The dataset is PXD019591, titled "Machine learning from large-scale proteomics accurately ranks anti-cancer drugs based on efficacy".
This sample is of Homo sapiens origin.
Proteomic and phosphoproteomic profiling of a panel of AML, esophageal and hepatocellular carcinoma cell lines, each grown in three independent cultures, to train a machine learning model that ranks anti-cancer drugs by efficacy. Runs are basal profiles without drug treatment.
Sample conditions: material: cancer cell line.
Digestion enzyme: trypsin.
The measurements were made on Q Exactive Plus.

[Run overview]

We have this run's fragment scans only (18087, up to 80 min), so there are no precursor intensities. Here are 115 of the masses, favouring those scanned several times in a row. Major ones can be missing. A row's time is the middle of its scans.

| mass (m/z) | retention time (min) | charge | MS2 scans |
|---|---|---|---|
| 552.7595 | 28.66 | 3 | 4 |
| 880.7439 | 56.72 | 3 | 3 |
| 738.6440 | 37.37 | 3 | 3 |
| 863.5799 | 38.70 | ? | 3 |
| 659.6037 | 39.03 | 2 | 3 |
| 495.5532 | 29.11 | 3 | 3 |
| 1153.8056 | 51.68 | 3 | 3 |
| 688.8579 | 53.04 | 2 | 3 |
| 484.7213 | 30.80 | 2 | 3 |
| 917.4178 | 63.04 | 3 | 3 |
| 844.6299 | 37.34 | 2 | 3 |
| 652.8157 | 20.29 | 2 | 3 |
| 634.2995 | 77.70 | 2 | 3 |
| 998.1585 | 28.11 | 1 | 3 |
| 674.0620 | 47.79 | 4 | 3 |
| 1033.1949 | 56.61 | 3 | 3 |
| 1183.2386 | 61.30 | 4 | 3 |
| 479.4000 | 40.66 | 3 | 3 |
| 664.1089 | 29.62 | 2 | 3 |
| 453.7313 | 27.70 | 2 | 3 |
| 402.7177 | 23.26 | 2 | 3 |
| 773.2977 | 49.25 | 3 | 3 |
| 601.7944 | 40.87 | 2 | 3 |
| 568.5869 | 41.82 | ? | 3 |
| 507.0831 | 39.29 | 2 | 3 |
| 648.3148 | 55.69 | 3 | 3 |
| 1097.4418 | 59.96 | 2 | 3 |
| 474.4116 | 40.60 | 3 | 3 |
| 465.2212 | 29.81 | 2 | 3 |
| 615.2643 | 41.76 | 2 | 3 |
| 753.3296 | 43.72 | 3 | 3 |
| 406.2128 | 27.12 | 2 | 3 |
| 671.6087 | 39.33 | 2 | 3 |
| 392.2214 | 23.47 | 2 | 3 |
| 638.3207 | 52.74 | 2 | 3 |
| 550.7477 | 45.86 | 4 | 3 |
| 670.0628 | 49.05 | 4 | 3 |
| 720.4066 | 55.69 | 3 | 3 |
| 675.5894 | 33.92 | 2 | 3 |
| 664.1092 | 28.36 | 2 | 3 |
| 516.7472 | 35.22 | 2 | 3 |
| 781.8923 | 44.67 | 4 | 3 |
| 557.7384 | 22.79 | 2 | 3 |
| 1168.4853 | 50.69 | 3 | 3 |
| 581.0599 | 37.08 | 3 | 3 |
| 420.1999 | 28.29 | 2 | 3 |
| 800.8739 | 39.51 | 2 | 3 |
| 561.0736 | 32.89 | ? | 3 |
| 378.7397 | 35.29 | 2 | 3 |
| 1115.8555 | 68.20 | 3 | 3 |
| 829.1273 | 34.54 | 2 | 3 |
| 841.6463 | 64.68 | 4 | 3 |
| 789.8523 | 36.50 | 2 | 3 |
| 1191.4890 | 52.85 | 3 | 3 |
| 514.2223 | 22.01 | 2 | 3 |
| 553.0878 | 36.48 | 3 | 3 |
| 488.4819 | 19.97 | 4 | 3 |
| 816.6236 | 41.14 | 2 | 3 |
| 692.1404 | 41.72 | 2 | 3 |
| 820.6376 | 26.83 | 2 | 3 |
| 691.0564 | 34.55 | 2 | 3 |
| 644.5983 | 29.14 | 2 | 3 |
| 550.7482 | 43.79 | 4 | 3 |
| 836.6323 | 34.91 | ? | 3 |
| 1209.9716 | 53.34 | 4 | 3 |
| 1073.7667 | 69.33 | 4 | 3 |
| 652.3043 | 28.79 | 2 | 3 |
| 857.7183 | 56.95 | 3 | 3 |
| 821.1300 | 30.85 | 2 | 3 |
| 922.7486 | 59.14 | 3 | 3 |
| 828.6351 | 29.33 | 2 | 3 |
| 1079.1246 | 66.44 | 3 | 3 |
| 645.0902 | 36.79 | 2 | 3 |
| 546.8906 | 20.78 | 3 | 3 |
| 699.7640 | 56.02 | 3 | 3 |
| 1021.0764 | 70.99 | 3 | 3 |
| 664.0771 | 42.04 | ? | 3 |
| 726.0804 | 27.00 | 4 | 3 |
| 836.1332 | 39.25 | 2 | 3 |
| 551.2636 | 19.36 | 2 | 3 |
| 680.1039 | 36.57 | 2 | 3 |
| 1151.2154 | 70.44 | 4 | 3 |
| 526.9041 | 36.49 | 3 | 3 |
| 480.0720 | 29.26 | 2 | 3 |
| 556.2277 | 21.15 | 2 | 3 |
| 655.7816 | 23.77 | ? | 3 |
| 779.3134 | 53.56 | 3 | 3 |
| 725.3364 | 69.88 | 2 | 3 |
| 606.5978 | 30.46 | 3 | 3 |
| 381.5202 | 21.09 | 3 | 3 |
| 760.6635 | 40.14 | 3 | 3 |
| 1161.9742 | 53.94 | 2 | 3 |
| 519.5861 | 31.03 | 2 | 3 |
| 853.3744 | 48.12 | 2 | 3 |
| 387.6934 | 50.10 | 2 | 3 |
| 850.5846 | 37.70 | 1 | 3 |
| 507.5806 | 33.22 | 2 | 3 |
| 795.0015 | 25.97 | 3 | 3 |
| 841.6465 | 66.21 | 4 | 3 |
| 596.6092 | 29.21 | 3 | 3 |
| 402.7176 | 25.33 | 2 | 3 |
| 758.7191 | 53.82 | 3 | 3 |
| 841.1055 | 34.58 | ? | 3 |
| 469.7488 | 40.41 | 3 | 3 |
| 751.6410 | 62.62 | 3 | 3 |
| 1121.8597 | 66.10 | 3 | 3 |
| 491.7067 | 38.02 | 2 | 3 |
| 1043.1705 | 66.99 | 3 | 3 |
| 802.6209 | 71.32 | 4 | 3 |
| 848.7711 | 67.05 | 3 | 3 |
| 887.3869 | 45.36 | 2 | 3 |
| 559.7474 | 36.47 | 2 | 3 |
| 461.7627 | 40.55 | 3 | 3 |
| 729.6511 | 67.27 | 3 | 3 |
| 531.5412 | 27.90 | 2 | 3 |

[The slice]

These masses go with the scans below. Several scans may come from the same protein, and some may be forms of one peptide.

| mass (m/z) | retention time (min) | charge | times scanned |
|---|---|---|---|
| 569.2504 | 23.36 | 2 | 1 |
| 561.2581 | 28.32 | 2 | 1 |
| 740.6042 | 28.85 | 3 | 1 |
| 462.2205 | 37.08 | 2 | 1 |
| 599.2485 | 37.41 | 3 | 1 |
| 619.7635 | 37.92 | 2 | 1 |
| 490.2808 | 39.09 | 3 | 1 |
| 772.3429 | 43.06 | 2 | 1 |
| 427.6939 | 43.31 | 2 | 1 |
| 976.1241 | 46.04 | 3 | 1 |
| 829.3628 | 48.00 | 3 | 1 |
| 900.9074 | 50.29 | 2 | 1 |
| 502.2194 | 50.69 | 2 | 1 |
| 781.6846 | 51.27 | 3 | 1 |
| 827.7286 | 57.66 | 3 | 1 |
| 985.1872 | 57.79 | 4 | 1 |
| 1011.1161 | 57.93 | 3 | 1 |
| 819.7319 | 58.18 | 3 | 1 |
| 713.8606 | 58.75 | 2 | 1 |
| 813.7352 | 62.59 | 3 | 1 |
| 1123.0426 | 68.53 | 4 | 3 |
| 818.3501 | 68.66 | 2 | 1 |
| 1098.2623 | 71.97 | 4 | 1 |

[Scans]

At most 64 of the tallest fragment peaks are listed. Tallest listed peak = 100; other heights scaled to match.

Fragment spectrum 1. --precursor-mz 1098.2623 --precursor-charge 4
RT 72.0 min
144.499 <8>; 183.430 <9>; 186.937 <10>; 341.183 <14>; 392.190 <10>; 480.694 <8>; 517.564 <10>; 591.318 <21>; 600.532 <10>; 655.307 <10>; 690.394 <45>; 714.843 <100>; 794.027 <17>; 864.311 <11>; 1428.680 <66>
Peak annotations: 1428.680 [y12], 714.843 [y12++], 341.183 [b3 +[+42.0106]-AQV], 591.318 [b5 +LH], 690.394 [b6 +V]
Interpretation: [+42.0106]-AQVLHVPAPFPGT[+79.9663]PGPAS[+79.9663]PPAFPAKDPDPPYSVETPYGYR (confidence 55%); alternatively something else (confidence 45%)

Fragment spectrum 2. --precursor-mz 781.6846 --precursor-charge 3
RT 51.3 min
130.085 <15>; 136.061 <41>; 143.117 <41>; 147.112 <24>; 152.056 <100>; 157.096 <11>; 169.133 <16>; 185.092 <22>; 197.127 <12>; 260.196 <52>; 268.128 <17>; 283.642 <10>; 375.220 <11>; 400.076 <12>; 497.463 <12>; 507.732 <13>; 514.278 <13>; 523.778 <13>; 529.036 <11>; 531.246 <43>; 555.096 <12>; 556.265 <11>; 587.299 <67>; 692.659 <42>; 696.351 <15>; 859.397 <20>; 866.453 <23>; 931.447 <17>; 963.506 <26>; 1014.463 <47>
Peak annotations: 147.112 [y1 +K], 260.196 [y2 +L], 375.220 [y3 +D], 587.299 [y5 +PD], 531.246 [y9++], 130.085 [y1-NH3], 866.453 [y8-H3PO4], 963.506 [y9-H3PO4], 143.117 [a2]
Interpretation: GLPS[+79.9663]TSSKEDVTPPLS[+79.9663]PDDLK (confidence 25%); alternatively GLPSTSSKEDVT[+79.9663]PPLS[+79.9663]PDDLK (confidence 20%); alternatively GLPSTS[+79.9663]SKEDVTPPLS[+79.9663]PDDLK (confidence 15%); alternatively GLPSTSS[+79.9663]KEDVTPPLS[+79.9663]PDDLK (confidence 15%); alternatively something else (confidence 25%)

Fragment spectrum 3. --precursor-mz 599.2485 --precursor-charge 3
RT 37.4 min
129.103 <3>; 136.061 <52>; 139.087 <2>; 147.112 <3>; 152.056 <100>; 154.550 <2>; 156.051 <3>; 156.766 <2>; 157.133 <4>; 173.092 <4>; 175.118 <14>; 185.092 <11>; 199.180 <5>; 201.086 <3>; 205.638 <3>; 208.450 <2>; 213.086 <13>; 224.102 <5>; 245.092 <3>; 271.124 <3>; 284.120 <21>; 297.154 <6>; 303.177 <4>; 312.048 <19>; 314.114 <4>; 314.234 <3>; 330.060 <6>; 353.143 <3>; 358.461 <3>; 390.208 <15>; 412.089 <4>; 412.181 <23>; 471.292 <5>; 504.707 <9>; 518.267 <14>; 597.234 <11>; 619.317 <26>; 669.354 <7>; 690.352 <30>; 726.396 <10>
Peak annotations: 175.118 [y1 +R], 303.177 [y3 +GA], 390.208 [y4 +S], 518.267 [y5 +Q], 619.317 [y6 +T], 690.352 [y7 +A], 213.086 [b2 +DP], 284.120 [b3 +A], 412.181 [b4 +Q], 185.092 [a2], 297.154 [int(PAQ)]
Interpretation: DPAQPM[+15.9949]S[+79.9663]PGEATQSGAR (confidence 75%); alternatively DPAQPMS[+79.9663]P[+15.9949]GEATQSGAR (confidence 25%)

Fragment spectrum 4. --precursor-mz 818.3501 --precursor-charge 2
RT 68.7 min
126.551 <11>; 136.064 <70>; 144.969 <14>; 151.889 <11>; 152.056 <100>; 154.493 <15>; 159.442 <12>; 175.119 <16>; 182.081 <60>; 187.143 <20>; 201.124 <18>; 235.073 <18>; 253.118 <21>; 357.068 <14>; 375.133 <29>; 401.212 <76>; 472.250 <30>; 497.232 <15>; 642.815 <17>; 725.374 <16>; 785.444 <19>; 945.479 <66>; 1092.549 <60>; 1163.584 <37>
Peak annotations: 175.119 [y1 +R], 401.212 [y3 +PE], 472.250 [y4 +A], 785.444 [y7 +SLL], 945.479 [y8 +C[+57.0215]], 1092.549 [y9 +F], 1163.584 [y10 +A], 235.073 [b2 +SM[+15.9949]], 375.133 [b4-H3PO4], 201.124 [int(SL)]
Interpretation: SM[+15.9949]S[+79.9663]AAFC[+57.0215]SLLAPER (confidence 90%); alternatively S[+79.9663]M[+15.9949]SAAFC[+57.0215]SLLAPER (confidence 10%)

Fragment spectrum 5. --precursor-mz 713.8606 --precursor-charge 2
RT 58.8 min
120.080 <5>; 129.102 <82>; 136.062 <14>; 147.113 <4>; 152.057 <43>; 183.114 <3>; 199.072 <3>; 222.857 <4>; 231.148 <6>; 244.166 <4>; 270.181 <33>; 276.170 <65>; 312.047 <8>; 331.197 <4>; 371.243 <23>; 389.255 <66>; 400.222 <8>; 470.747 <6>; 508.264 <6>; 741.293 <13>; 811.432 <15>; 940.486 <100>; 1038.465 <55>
Peak annotations: 147.113 [y1 +K], 331.197 [y3 +PS], 741.293 [y6 +GWS[+79.9663]], 1038.465 [y9 +PSL], 276.170 [b2 +FK], 389.255 [b3 +I], 129.102 [y1-H2O], 400.222 [y4-H3PO4], 940.486 [y9-H3PO4], 470.747 [y9-H3PO4++], 371.243 [b3-H2O], 120.080 [imm F]
Interpretation: FKIPSLGWS[+79.9663]PSK (confidence 90%)

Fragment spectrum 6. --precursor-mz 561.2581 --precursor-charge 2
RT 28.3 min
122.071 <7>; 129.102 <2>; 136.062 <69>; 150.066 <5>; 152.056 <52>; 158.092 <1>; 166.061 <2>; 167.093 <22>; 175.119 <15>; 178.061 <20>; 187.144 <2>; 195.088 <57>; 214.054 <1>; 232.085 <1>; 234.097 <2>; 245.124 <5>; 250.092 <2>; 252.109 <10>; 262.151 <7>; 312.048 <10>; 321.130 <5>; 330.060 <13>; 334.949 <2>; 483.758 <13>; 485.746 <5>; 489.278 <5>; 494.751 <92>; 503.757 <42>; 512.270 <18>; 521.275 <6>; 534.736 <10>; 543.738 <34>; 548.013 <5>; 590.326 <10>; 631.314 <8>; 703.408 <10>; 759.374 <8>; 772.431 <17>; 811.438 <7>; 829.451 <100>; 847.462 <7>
Peak annotations: 175.119 [y1 +R], 262.151 [y2 +S], 489.278 [y4 +NI], 590.326 [y5 +T], 703.408 [y6 +L], 195.088 [b2 +GH], 252.109 [b3 +G], 158.092 [y1-NH3], 245.124 [y2-NH3], 772.431 [y7-H3PO4], 829.451 [y8-H3PO4], 483.758 [y9-H3PO4++], 234.097 [b3-H2O], 321.130 [b4-H3PO4], 167.093 [a2], 512.270 [p-H3PO4++]
Interpretation: GHGS[+79.9663]LTNISR (confidence 99%)

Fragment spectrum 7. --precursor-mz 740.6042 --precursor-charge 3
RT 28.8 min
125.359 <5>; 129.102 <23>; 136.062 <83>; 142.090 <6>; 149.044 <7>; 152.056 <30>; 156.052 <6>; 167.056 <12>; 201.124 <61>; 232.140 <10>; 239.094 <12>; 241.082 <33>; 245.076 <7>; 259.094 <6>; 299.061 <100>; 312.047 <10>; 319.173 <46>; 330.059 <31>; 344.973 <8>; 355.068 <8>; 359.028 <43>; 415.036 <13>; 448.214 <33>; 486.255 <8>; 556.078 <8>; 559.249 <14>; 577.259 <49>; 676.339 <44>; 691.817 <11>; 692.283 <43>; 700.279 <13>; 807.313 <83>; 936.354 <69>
Peak annotations: 232.140 [y2 +GR], 319.173 [y3 +S], 448.214 [y4 +E], 577.259 [y5 +E], 692.283 [y6 +D], 807.313 [y7 +D], 936.354 [y8 +E], 486.255 [b4], 559.249 [y5-H2O], 201.124 [a2], 241.082 [int(EE-H2O)], 245.076 [int(DE)], 259.094 [int(EE)]
Interpretation: DIKEES[+79.9663]DEEEEDDEESGR (confidence 90%)

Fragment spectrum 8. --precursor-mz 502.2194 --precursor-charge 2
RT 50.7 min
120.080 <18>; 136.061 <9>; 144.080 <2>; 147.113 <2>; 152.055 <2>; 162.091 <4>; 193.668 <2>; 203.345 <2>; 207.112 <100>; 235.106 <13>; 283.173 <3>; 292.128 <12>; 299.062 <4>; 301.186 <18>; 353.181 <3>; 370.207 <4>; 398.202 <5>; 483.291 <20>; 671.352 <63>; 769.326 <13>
Peak annotations: 147.113 [y1 +K], 301.186 [y3 +PG], 769.326 [y7], 235.106 [b2 +SF], 292.128 [b3 +G], 283.173 [y3-H2O], 370.207 [y4-H3PO4], 483.291 [y5-H3PO4], 671.352 [y7-H3PO4], 207.112 [a2], 120.080 [imm F]
Interpretation: SFGMLS[+79.9663]PGK (confidence 99%)

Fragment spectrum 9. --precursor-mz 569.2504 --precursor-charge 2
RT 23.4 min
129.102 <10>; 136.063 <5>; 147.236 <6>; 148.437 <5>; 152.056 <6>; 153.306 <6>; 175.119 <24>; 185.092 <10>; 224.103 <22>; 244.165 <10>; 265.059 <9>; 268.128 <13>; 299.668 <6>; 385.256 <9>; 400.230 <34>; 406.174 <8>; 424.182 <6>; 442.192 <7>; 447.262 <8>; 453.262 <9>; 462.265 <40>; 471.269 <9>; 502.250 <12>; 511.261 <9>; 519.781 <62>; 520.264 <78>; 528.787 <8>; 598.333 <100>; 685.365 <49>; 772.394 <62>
Peak annotations: 175.119 [y1 +R], 400.230 [y3 +PQ], 598.333 [y5 +PT], 299.668 [y5++], 685.365 [y6 +S], 772.394 [y7 +S], 265.059 [b2 +S[+79.9663]P], 268.128 [b3-H3PO4], 442.192 [b5-H3PO4], 520.264 [p-H3PO4++], 185.092 [int(SP)]
Interpretation: S[+79.9663]PTSSPTPQR (confidence 80%); alternatively SPT[+79.9663]SSPTPQR (confidence 15%)

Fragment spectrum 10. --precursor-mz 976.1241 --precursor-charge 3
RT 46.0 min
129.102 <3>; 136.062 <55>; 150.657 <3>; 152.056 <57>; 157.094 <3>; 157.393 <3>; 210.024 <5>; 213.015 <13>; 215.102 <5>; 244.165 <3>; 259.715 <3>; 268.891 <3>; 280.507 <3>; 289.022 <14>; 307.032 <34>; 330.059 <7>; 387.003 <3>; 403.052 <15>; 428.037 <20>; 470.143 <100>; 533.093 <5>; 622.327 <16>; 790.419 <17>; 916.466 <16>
Peak annotations: 244.165 [y2 +PK], 622.327 [y6], 790.419 [y8 +PA], 215.102 [b2 +VD], 129.102 [y1-H2O], 916.466 [y10-H3PO4]
Interpretation: VDEGAGDSAAVASGGAQTLALAGS[+79.9663]PAPSGHPK (confidence 55%); alternatively something else (confidence 45%)

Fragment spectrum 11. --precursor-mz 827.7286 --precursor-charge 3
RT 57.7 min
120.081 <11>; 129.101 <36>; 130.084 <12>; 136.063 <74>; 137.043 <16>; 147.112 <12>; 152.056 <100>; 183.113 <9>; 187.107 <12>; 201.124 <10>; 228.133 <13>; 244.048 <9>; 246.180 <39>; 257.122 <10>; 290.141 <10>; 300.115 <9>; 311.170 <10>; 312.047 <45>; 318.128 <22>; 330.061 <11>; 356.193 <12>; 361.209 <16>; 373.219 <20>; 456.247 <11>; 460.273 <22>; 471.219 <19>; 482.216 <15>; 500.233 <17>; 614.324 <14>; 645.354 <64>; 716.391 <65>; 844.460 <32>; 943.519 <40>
Peak annotations: 147.112 [y1 +K], 246.180 [y2 +V], 361.209 [y3 +D], 460.273 [y4 +V], 645.354 [y6 +GQ], 716.391 [y7 +A], 943.519 [y9 +VQ], 318.128 [b3 +TTD], 129.101 [y1-H2O], 130.084 [y1-NH3], 300.115 [b3-H2O], 500.233 [b5-H2O], 183.113 [int(LS-H2O)], 201.124 [int(LS)], 228.133 [int(VQ)], 257.122 [int(QAG)], 356.193 [int(VQAG)]
Interpretation: TTDLSIQS[+79.9663]PSADLEVQAGQVDVK (confidence 60%); alternatively TTDLS[+79.9663]IQSPSADLEVQAGQVDVK (confidence 15%); alternatively TTDLSIQSPS[+79.9663]ADLEVQAGQVDVK (confidence 15%)

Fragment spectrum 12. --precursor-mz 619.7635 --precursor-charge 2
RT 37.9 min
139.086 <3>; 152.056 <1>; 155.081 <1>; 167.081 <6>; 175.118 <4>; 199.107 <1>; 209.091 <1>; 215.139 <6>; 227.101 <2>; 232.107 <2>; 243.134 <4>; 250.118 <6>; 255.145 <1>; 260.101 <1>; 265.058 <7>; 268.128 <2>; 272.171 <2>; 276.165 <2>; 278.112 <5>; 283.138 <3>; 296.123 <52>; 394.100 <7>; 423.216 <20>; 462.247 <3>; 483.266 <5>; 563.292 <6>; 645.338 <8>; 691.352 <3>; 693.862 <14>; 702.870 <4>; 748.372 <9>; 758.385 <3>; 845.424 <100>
Peak annotations: 175.118 [y1 +R], 276.165 [y2 +T], 462.247 [y3 +W], 563.292 [y4 +T], 691.352 [y5 +Q], 748.372 [y6 +G], 845.424 [y7 +P], 423.216 [y7++], 265.058 [b2 +S[+79.9663]P], 394.100 [b3 +E], 167.081 [b2-H3PO4], 296.123 [b3-H3PO4], 155.081 [int(PG)], 199.107 [int(PE-CO)], 209.091 [int(PE-H2O)], 227.101 [int(PE)], 283.138 [int(PGQ)]
Interpretation: S[+79.9663]PEPGQTWTR (confidence 99%)

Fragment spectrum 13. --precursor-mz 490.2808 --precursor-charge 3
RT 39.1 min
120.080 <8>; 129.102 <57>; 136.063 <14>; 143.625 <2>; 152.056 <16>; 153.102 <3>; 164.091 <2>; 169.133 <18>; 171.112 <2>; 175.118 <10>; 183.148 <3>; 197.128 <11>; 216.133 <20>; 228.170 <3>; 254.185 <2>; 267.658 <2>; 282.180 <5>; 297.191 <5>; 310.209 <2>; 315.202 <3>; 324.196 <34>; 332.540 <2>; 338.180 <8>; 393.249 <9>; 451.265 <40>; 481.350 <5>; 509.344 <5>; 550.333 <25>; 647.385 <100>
Peak annotations: 175.118 [y1 +R], 338.180 [y2 +Y], 451.265 [y3 +L], 550.333 [y4 +V], 647.385 [y5 +P], 324.196 [y5++], 228.170 [b2 +KV], 315.202 [b3 +S], 297.191 [b3-H2O], 509.344 [b5-H2O], 169.133 [int(PV-CO)], 197.128 [int(PV)]
Interpretation: KVSIVS[+79.9663]KPVLYR (confidence 50%); alternatively KVS[+79.9663]IVSKPVLYR (confidence 50%)

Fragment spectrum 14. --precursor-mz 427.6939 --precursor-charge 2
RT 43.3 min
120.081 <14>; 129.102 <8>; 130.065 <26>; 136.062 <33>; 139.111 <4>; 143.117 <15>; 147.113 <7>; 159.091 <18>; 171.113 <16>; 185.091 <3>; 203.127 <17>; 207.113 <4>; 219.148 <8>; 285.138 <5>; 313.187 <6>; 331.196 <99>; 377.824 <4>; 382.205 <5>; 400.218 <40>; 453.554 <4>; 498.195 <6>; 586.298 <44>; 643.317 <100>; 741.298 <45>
Relative to scan 5, this peptide measures about 572.33 Da lighter. The peaks in common include that scan's y1, y3 and y6.
Peak annotations: 147.113 [y1 +K], 331.196 [y3 +PS], 498.195 [y4 +S[+79.9663]], 741.298 [y6 +GW], 171.113 [b2 +LG], 129.102 [y1-H2O], 313.187 [y3-H2O], 400.218 [y4-H3PO4], 586.298 [y5-H3PO4], 643.317 [y6-H3PO4], 143.117 [a2], 185.091 [int(PS)], 159.091 [imm W]
Interpretation: LGWS[+79.9663]PSK (confidence 99%)

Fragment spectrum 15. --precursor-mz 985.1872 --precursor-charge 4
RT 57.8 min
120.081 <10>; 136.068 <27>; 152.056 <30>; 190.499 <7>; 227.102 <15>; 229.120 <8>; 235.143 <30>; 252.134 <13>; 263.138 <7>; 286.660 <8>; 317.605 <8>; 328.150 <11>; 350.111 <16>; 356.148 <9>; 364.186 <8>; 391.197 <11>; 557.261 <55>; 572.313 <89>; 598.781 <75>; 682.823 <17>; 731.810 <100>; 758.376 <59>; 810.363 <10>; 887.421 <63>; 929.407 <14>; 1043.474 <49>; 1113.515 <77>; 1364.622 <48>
Peak annotations: 572.313 [y5], 286.660 [y5++], 758.376 [y7 +GE], 887.421 [y8 +E], 1113.515 [y10 +PE], 557.261 [y10++], 731.810 [y13++ +PAT[+79.9663]], 263.138 [b2 +YV], 391.197 [b3 +Q], 598.781 [y11-H3PO4++], 682.823 [y13-H3PO4++], 235.143 [a2], 227.102 [int(PE)], 229.120 [int(EV)], 350.111 [int(PAT[+79.9663])], 120.081 [imm F]
Interpretation: YVQPPEM[+15.9949]IGPMRPEQFSDEVEPAT[+79.9663]PEEGEPATQR (confidence 30%); alternatively YVQPPEMIGPM[+15.9949]RPEQFSDEVEPAT[+79.9663]PEEGEPATQR (confidence 30%); alternatively something else (confidence 40%)

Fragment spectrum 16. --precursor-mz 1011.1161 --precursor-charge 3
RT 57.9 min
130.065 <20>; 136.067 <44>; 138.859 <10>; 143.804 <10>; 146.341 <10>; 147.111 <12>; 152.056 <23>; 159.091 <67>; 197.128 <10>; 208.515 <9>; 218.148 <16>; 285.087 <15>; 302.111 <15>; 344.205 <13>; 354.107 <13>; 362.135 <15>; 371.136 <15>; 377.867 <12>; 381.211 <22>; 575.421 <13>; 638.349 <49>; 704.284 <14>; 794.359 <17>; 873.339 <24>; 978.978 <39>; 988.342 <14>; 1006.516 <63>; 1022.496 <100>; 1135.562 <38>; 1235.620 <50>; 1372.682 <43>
Peak annotations: 147.111 [y1 +K], 218.148 [y2 +A], 381.211 [y3 +Y], 638.349 [y6 +GSL], 1006.516 [y10], 1235.620 [y12 +TQ], 1372.682 [y13 +H], 978.978 [y19++], 1022.496 [y20++ +S], 302.111 [b2 +WD], 988.342 [b7], 371.136 [b3-H3PO4], 197.128 [int(PV)], 159.091 [imm W]
Interpretation: WDS[+79.9663]YENLSADGEVLHTQGPVDGSLYAK (confidence 50%); alternatively WDSY[+79.9663]ENLSADGEVLHTQGPVDGSLYAK (confidence 40%)

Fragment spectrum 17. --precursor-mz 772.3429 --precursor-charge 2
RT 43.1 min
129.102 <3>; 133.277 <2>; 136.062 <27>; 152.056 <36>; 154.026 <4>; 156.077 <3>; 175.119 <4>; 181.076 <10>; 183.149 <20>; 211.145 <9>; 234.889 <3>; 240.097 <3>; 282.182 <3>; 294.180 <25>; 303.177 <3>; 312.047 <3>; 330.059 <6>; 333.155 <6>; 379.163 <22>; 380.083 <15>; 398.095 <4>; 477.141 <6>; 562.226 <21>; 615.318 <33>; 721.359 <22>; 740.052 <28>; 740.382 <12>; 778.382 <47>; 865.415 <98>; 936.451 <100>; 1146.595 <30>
Peak annotations: 175.119 [y1 +R], 303.177 [y2 +Q], 721.359 [y6], 778.382 [y7 +G], 865.415 [y8 +S], 936.451 [y9 +A], 1146.595 [y11 +PL], 398.095 [b3 +EST[+79.9663]], 615.318 [y12-H3PO4++], 380.083 [b3-H2O], 477.141 [b4-H2O], 183.149 [int(PL-CO)], 211.145 [int(PL)], 282.182 [int(PLA)]
Interpretation: EST[+79.9663]PLASGPSSFQR (confidence 90%); alternatively ES[+79.9663]TPLASGPSSFQR (confidence 10%)

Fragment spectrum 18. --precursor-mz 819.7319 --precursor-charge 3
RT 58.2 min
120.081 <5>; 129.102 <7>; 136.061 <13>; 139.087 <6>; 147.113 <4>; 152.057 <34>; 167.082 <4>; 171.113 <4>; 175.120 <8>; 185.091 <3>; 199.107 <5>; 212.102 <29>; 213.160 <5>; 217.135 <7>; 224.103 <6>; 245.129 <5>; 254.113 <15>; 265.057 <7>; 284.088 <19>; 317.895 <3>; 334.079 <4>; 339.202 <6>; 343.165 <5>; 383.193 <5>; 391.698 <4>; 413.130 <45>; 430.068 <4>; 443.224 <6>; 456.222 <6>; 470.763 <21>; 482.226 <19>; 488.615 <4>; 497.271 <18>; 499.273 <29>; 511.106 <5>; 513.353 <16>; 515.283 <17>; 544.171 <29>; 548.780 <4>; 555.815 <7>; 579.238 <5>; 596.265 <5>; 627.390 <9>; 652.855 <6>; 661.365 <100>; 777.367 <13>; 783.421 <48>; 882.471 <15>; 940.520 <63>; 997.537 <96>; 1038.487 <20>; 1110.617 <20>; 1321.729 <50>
Peak annotations: 175.120 [y1 +R], 513.353 [y4 +PLK], 627.390 [y5 +N], 940.520 [y8 +PSE], 470.763 [y8++], 997.537 [y9 +G], 499.273 [y9++], 1110.617 [y10 +L], 555.815 [y10++], 1321.729 [y12 +PN], 661.365 [y12++], 783.421 [y14++ +PF], 882.471 [y16++ +PT], 265.057 [b2 +S[+79.9663]P], 652.855 [y12-NH3++], 167.082 [b2-H3PO4], 254.113 [b3-H3PO4], 334.079 [b3-H2O], 482.226 [b5-H3PO4], 596.265 [b6-H3PO4], 1038.487 [b10-H3PO4], 171.113 [int(LG)], 185.091 [int(PS)], 199.107 [int(PT)], 212.102 [int(NP)], 217.135 [int(PF-CO)], 245.129 [int(PF)], 443.224 [int(PTPF)], 456.222 [int(PFPN)], 120.081 [imm F]
Interpretation: S[+79.9663]PSLDNPTPFPNLGPSENPLKR (confidence 95%); alternatively SPS[+79.9663]LDNPTPFPNLGPSENPLKR (confidence 5%)

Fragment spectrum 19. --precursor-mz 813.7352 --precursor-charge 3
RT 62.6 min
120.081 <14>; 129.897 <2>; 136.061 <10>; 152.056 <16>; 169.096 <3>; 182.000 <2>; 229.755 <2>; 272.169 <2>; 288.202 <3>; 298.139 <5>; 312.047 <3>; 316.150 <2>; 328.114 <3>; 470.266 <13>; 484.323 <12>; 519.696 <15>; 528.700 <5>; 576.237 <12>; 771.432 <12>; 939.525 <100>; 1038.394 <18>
Peak annotations: 288.202 [y2 +IR], 484.323 [y4 +PV], 771.432 [y7 +ASE], 939.525 [y9 +PA], 470.266 [y9++], 528.700 [b10++], 1038.394 [b10-H2O], 519.696 [b10-H2O++], 576.237 [b11-H2O++], 169.096 [int(PA)], 120.081 [imm F]
Interpretation: RGSSGS[+79.9663]VDETLFALPAASEPVIR (confidence 20%); alternatively RGS[+79.9663]SGSVDETLFALPAASEPVIR (confidence 15%); alternatively RGSS[+79.9663]GSVDETLFALPAASEPVIR (confidence 15%); alternatively RGSSGSVDET[+79.9663]LFALPAASEPVIR (confidence 5%); alternatively something else (confidence 45%)

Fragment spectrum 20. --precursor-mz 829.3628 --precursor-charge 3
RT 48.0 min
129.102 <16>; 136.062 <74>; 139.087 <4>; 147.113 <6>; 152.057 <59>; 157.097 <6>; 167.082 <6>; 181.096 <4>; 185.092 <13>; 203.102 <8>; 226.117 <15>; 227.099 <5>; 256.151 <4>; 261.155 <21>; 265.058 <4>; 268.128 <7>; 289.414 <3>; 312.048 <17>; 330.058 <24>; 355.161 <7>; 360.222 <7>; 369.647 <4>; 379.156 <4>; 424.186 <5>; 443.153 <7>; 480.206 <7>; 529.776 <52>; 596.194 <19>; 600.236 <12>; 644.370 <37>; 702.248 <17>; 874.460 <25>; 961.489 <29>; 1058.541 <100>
Peak annotations: 147.113 [y1 +K], 261.155 [y2 +N], 360.222 [y3 +V], 644.370 [y6 +GQV], 874.460 [y8 +TE], 961.489 [y9 +S], 1058.541 [y10 +P], 529.776 [y10++], 203.102 [b2 +TT], 596.194 [b5 +S[+79.9663]PE], 129.102 [y1-H2O], 185.092 [b2-H2O], 226.117 [int(PQ)], 265.058 [int(S[+79.9663]P)], 355.161 [int(EPQ)]
Interpretation: TTS[+79.9663]PEPQES[+79.9663]PTLPSTEGQVVNK (confidence 55%); alternatively TT[+79.9663]SPEPQES[+79.9663]PTLPSTEGQVVNK (confidence 15%); alternatively T[+79.9663]TSPEPQES[+79.9663]PTLPSTEGQVVNK (confidence 10%); alternatively something else (confidence 20%)

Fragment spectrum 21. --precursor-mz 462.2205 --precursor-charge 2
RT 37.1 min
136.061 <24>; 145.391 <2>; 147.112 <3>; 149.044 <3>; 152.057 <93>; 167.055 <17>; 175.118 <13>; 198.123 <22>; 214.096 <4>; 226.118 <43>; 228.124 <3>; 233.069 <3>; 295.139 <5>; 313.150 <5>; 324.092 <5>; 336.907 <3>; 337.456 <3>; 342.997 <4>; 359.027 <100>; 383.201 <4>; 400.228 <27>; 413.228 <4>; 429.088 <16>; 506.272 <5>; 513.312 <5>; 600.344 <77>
Peak annotations: 175.118 [y1 +R], 400.228 [y3 +PQ], 513.312 [y4 +L], 600.344 [y5 +S], 324.092 [b3 +S[+79.9663]GV], 383.201 [y3-NH3], 226.118 [b3-H3PO4], 313.150 [b4-H3PO4], 413.228 [p-H3PO4++]
Interpretation: S[+79.9663]GVSLPQR (confidence 99%)

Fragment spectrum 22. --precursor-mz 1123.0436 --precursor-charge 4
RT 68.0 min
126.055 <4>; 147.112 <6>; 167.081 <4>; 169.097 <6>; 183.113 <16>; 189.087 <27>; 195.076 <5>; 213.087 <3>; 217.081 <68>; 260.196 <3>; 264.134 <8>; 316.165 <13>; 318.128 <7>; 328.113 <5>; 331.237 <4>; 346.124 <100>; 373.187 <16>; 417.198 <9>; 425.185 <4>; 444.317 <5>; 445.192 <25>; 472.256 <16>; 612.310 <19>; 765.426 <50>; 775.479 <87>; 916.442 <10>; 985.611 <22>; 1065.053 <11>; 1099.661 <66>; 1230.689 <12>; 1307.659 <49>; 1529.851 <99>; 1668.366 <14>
Peak annotations: no ion series assigned
Interpretation: no reliable match

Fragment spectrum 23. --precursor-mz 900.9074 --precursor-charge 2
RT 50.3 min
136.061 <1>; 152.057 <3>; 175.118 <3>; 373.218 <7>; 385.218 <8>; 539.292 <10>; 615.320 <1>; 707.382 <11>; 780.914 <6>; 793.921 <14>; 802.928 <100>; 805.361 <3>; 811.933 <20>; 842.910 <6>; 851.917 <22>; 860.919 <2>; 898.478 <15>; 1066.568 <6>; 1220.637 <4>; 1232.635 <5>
Peak annotations: 175.118 [y1 +R], 373.218 [y3 +PT], 805.361 [y7], 385.218 [b3 +RID], 539.292 [y5-H3PO4], 707.382 [y7-H3PO4], 615.320 [b5-H2O], 898.478 [b8-H3PO4], 1066.568 [b10-H3PO4], 851.917 [p-H3PO4++]
Interpretation: RIDFTPVS[+79.9663]PAPS[+79.9663]PTR (confidence 50%); alternatively RIDFT[+79.9663]PVSPAPS[+79.9663]PTR (confidence 35%)

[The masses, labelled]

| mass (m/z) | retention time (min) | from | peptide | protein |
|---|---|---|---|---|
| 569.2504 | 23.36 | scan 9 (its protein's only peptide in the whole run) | S[+79.9663]PTSSPTPQR (site uncertain) | DNM1 (rests on one peptide) |
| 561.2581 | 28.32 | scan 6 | GHGS[+79.9663]LTNISR | SRGAP1 |
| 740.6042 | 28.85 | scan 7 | DIKEES[+79.9663]DEEEEDDEESGR | RBM33 |
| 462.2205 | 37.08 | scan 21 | S[+79.9663]GVSLPQR | AHNAK2 |
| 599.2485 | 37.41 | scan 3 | DPAQPM[+15.9949]S[+79.9663]PGEATQSGAR (site uncertain) | MYBBP1A |
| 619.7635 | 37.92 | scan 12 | S[+79.9663]PEPGQTWTR | AHNAK |
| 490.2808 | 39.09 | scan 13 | KVSIVS[+79.9663]KPVLYR (site uncertain) | ARHGAP35 |
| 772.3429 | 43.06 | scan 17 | EST[+79.9663]PLASGPSSFQR (site uncertain) | SMTN |
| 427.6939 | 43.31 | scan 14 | LGWS[+79.9663]PSK | AHNAK2 |
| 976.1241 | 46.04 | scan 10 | VDEGAGDSAAVASGGAQTLALAGS[+79.9663]PAPSGHPK (uncertain) | OGFR, if the peptide is right |
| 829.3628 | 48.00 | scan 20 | TTS[+79.9663]PEPQES[+79.9663]PTLPSTEGQVVNK (uncertain) | SMTN, if the peptide is right |
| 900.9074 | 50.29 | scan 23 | RIDFTPVS[+79.9663]PAPS[+79.9663]PTR (site uncertain) | PABIR2 |
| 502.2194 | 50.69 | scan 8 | SFGMLS[+79.9663]PGK | AHNAK2 |
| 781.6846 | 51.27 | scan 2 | GLPS[+79.9663]TSSKEDVTPPLS[+79.9663]PDDLK (only a guess) | MTCL1, if the peptide is right |
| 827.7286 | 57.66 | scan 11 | TTDLSIQS[+79.9663]PSADLEVQAGQVDVK (site uncertain) | AHNAK2 |
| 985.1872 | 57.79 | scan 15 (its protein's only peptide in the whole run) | YVQPPEM[+15.9949]IGPMRPEQFSDEVEPAT[+79.9663]PEEGEPATQR (only a guess) | GAGE12G (or a close relative), if the peptide is right (rests on one peptide) |
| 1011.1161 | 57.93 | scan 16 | WDS[+79.9663]YENLSADGEVLHTQGPVDGSLYAK (site uncertain) | TNS3 |
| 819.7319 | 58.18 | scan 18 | S[+79.9663]PSLDNPTPFPNLGPSENPLKR (site uncertain) | IRF3 |
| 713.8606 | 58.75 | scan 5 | FKIPSLGWS[+79.9663]PSK | AHNAK2 |
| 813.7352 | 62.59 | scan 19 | RGSSGS[+79.9663]VDETLFALPAASEPVIR (only a guess) | RTN4, if the peptide is right |
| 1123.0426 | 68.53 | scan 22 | unknown | - |
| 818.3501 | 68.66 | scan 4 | SM[+15.9949]S[+79.9663]AAFC[+57.0215]SLLAPER (site uncertain) | RIN1 |
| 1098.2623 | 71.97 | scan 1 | [+42.0106]-AQVLHVPAPFPGT[+79.9663]PGPAS[+79.9663]PPAFPAKDPDPPYSVETPYGYR (uncertain) | KANK2, if the peptide is right |

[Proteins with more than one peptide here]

- Scans 5, 8, 11, 14 and 21: 5 peptides of Protein AHNAK2 (AHNAK2, Q8IVF2). These scans cover residues 585-596, 4178-4200, 4472-4480 and 5036-5043 of its 5795 residues.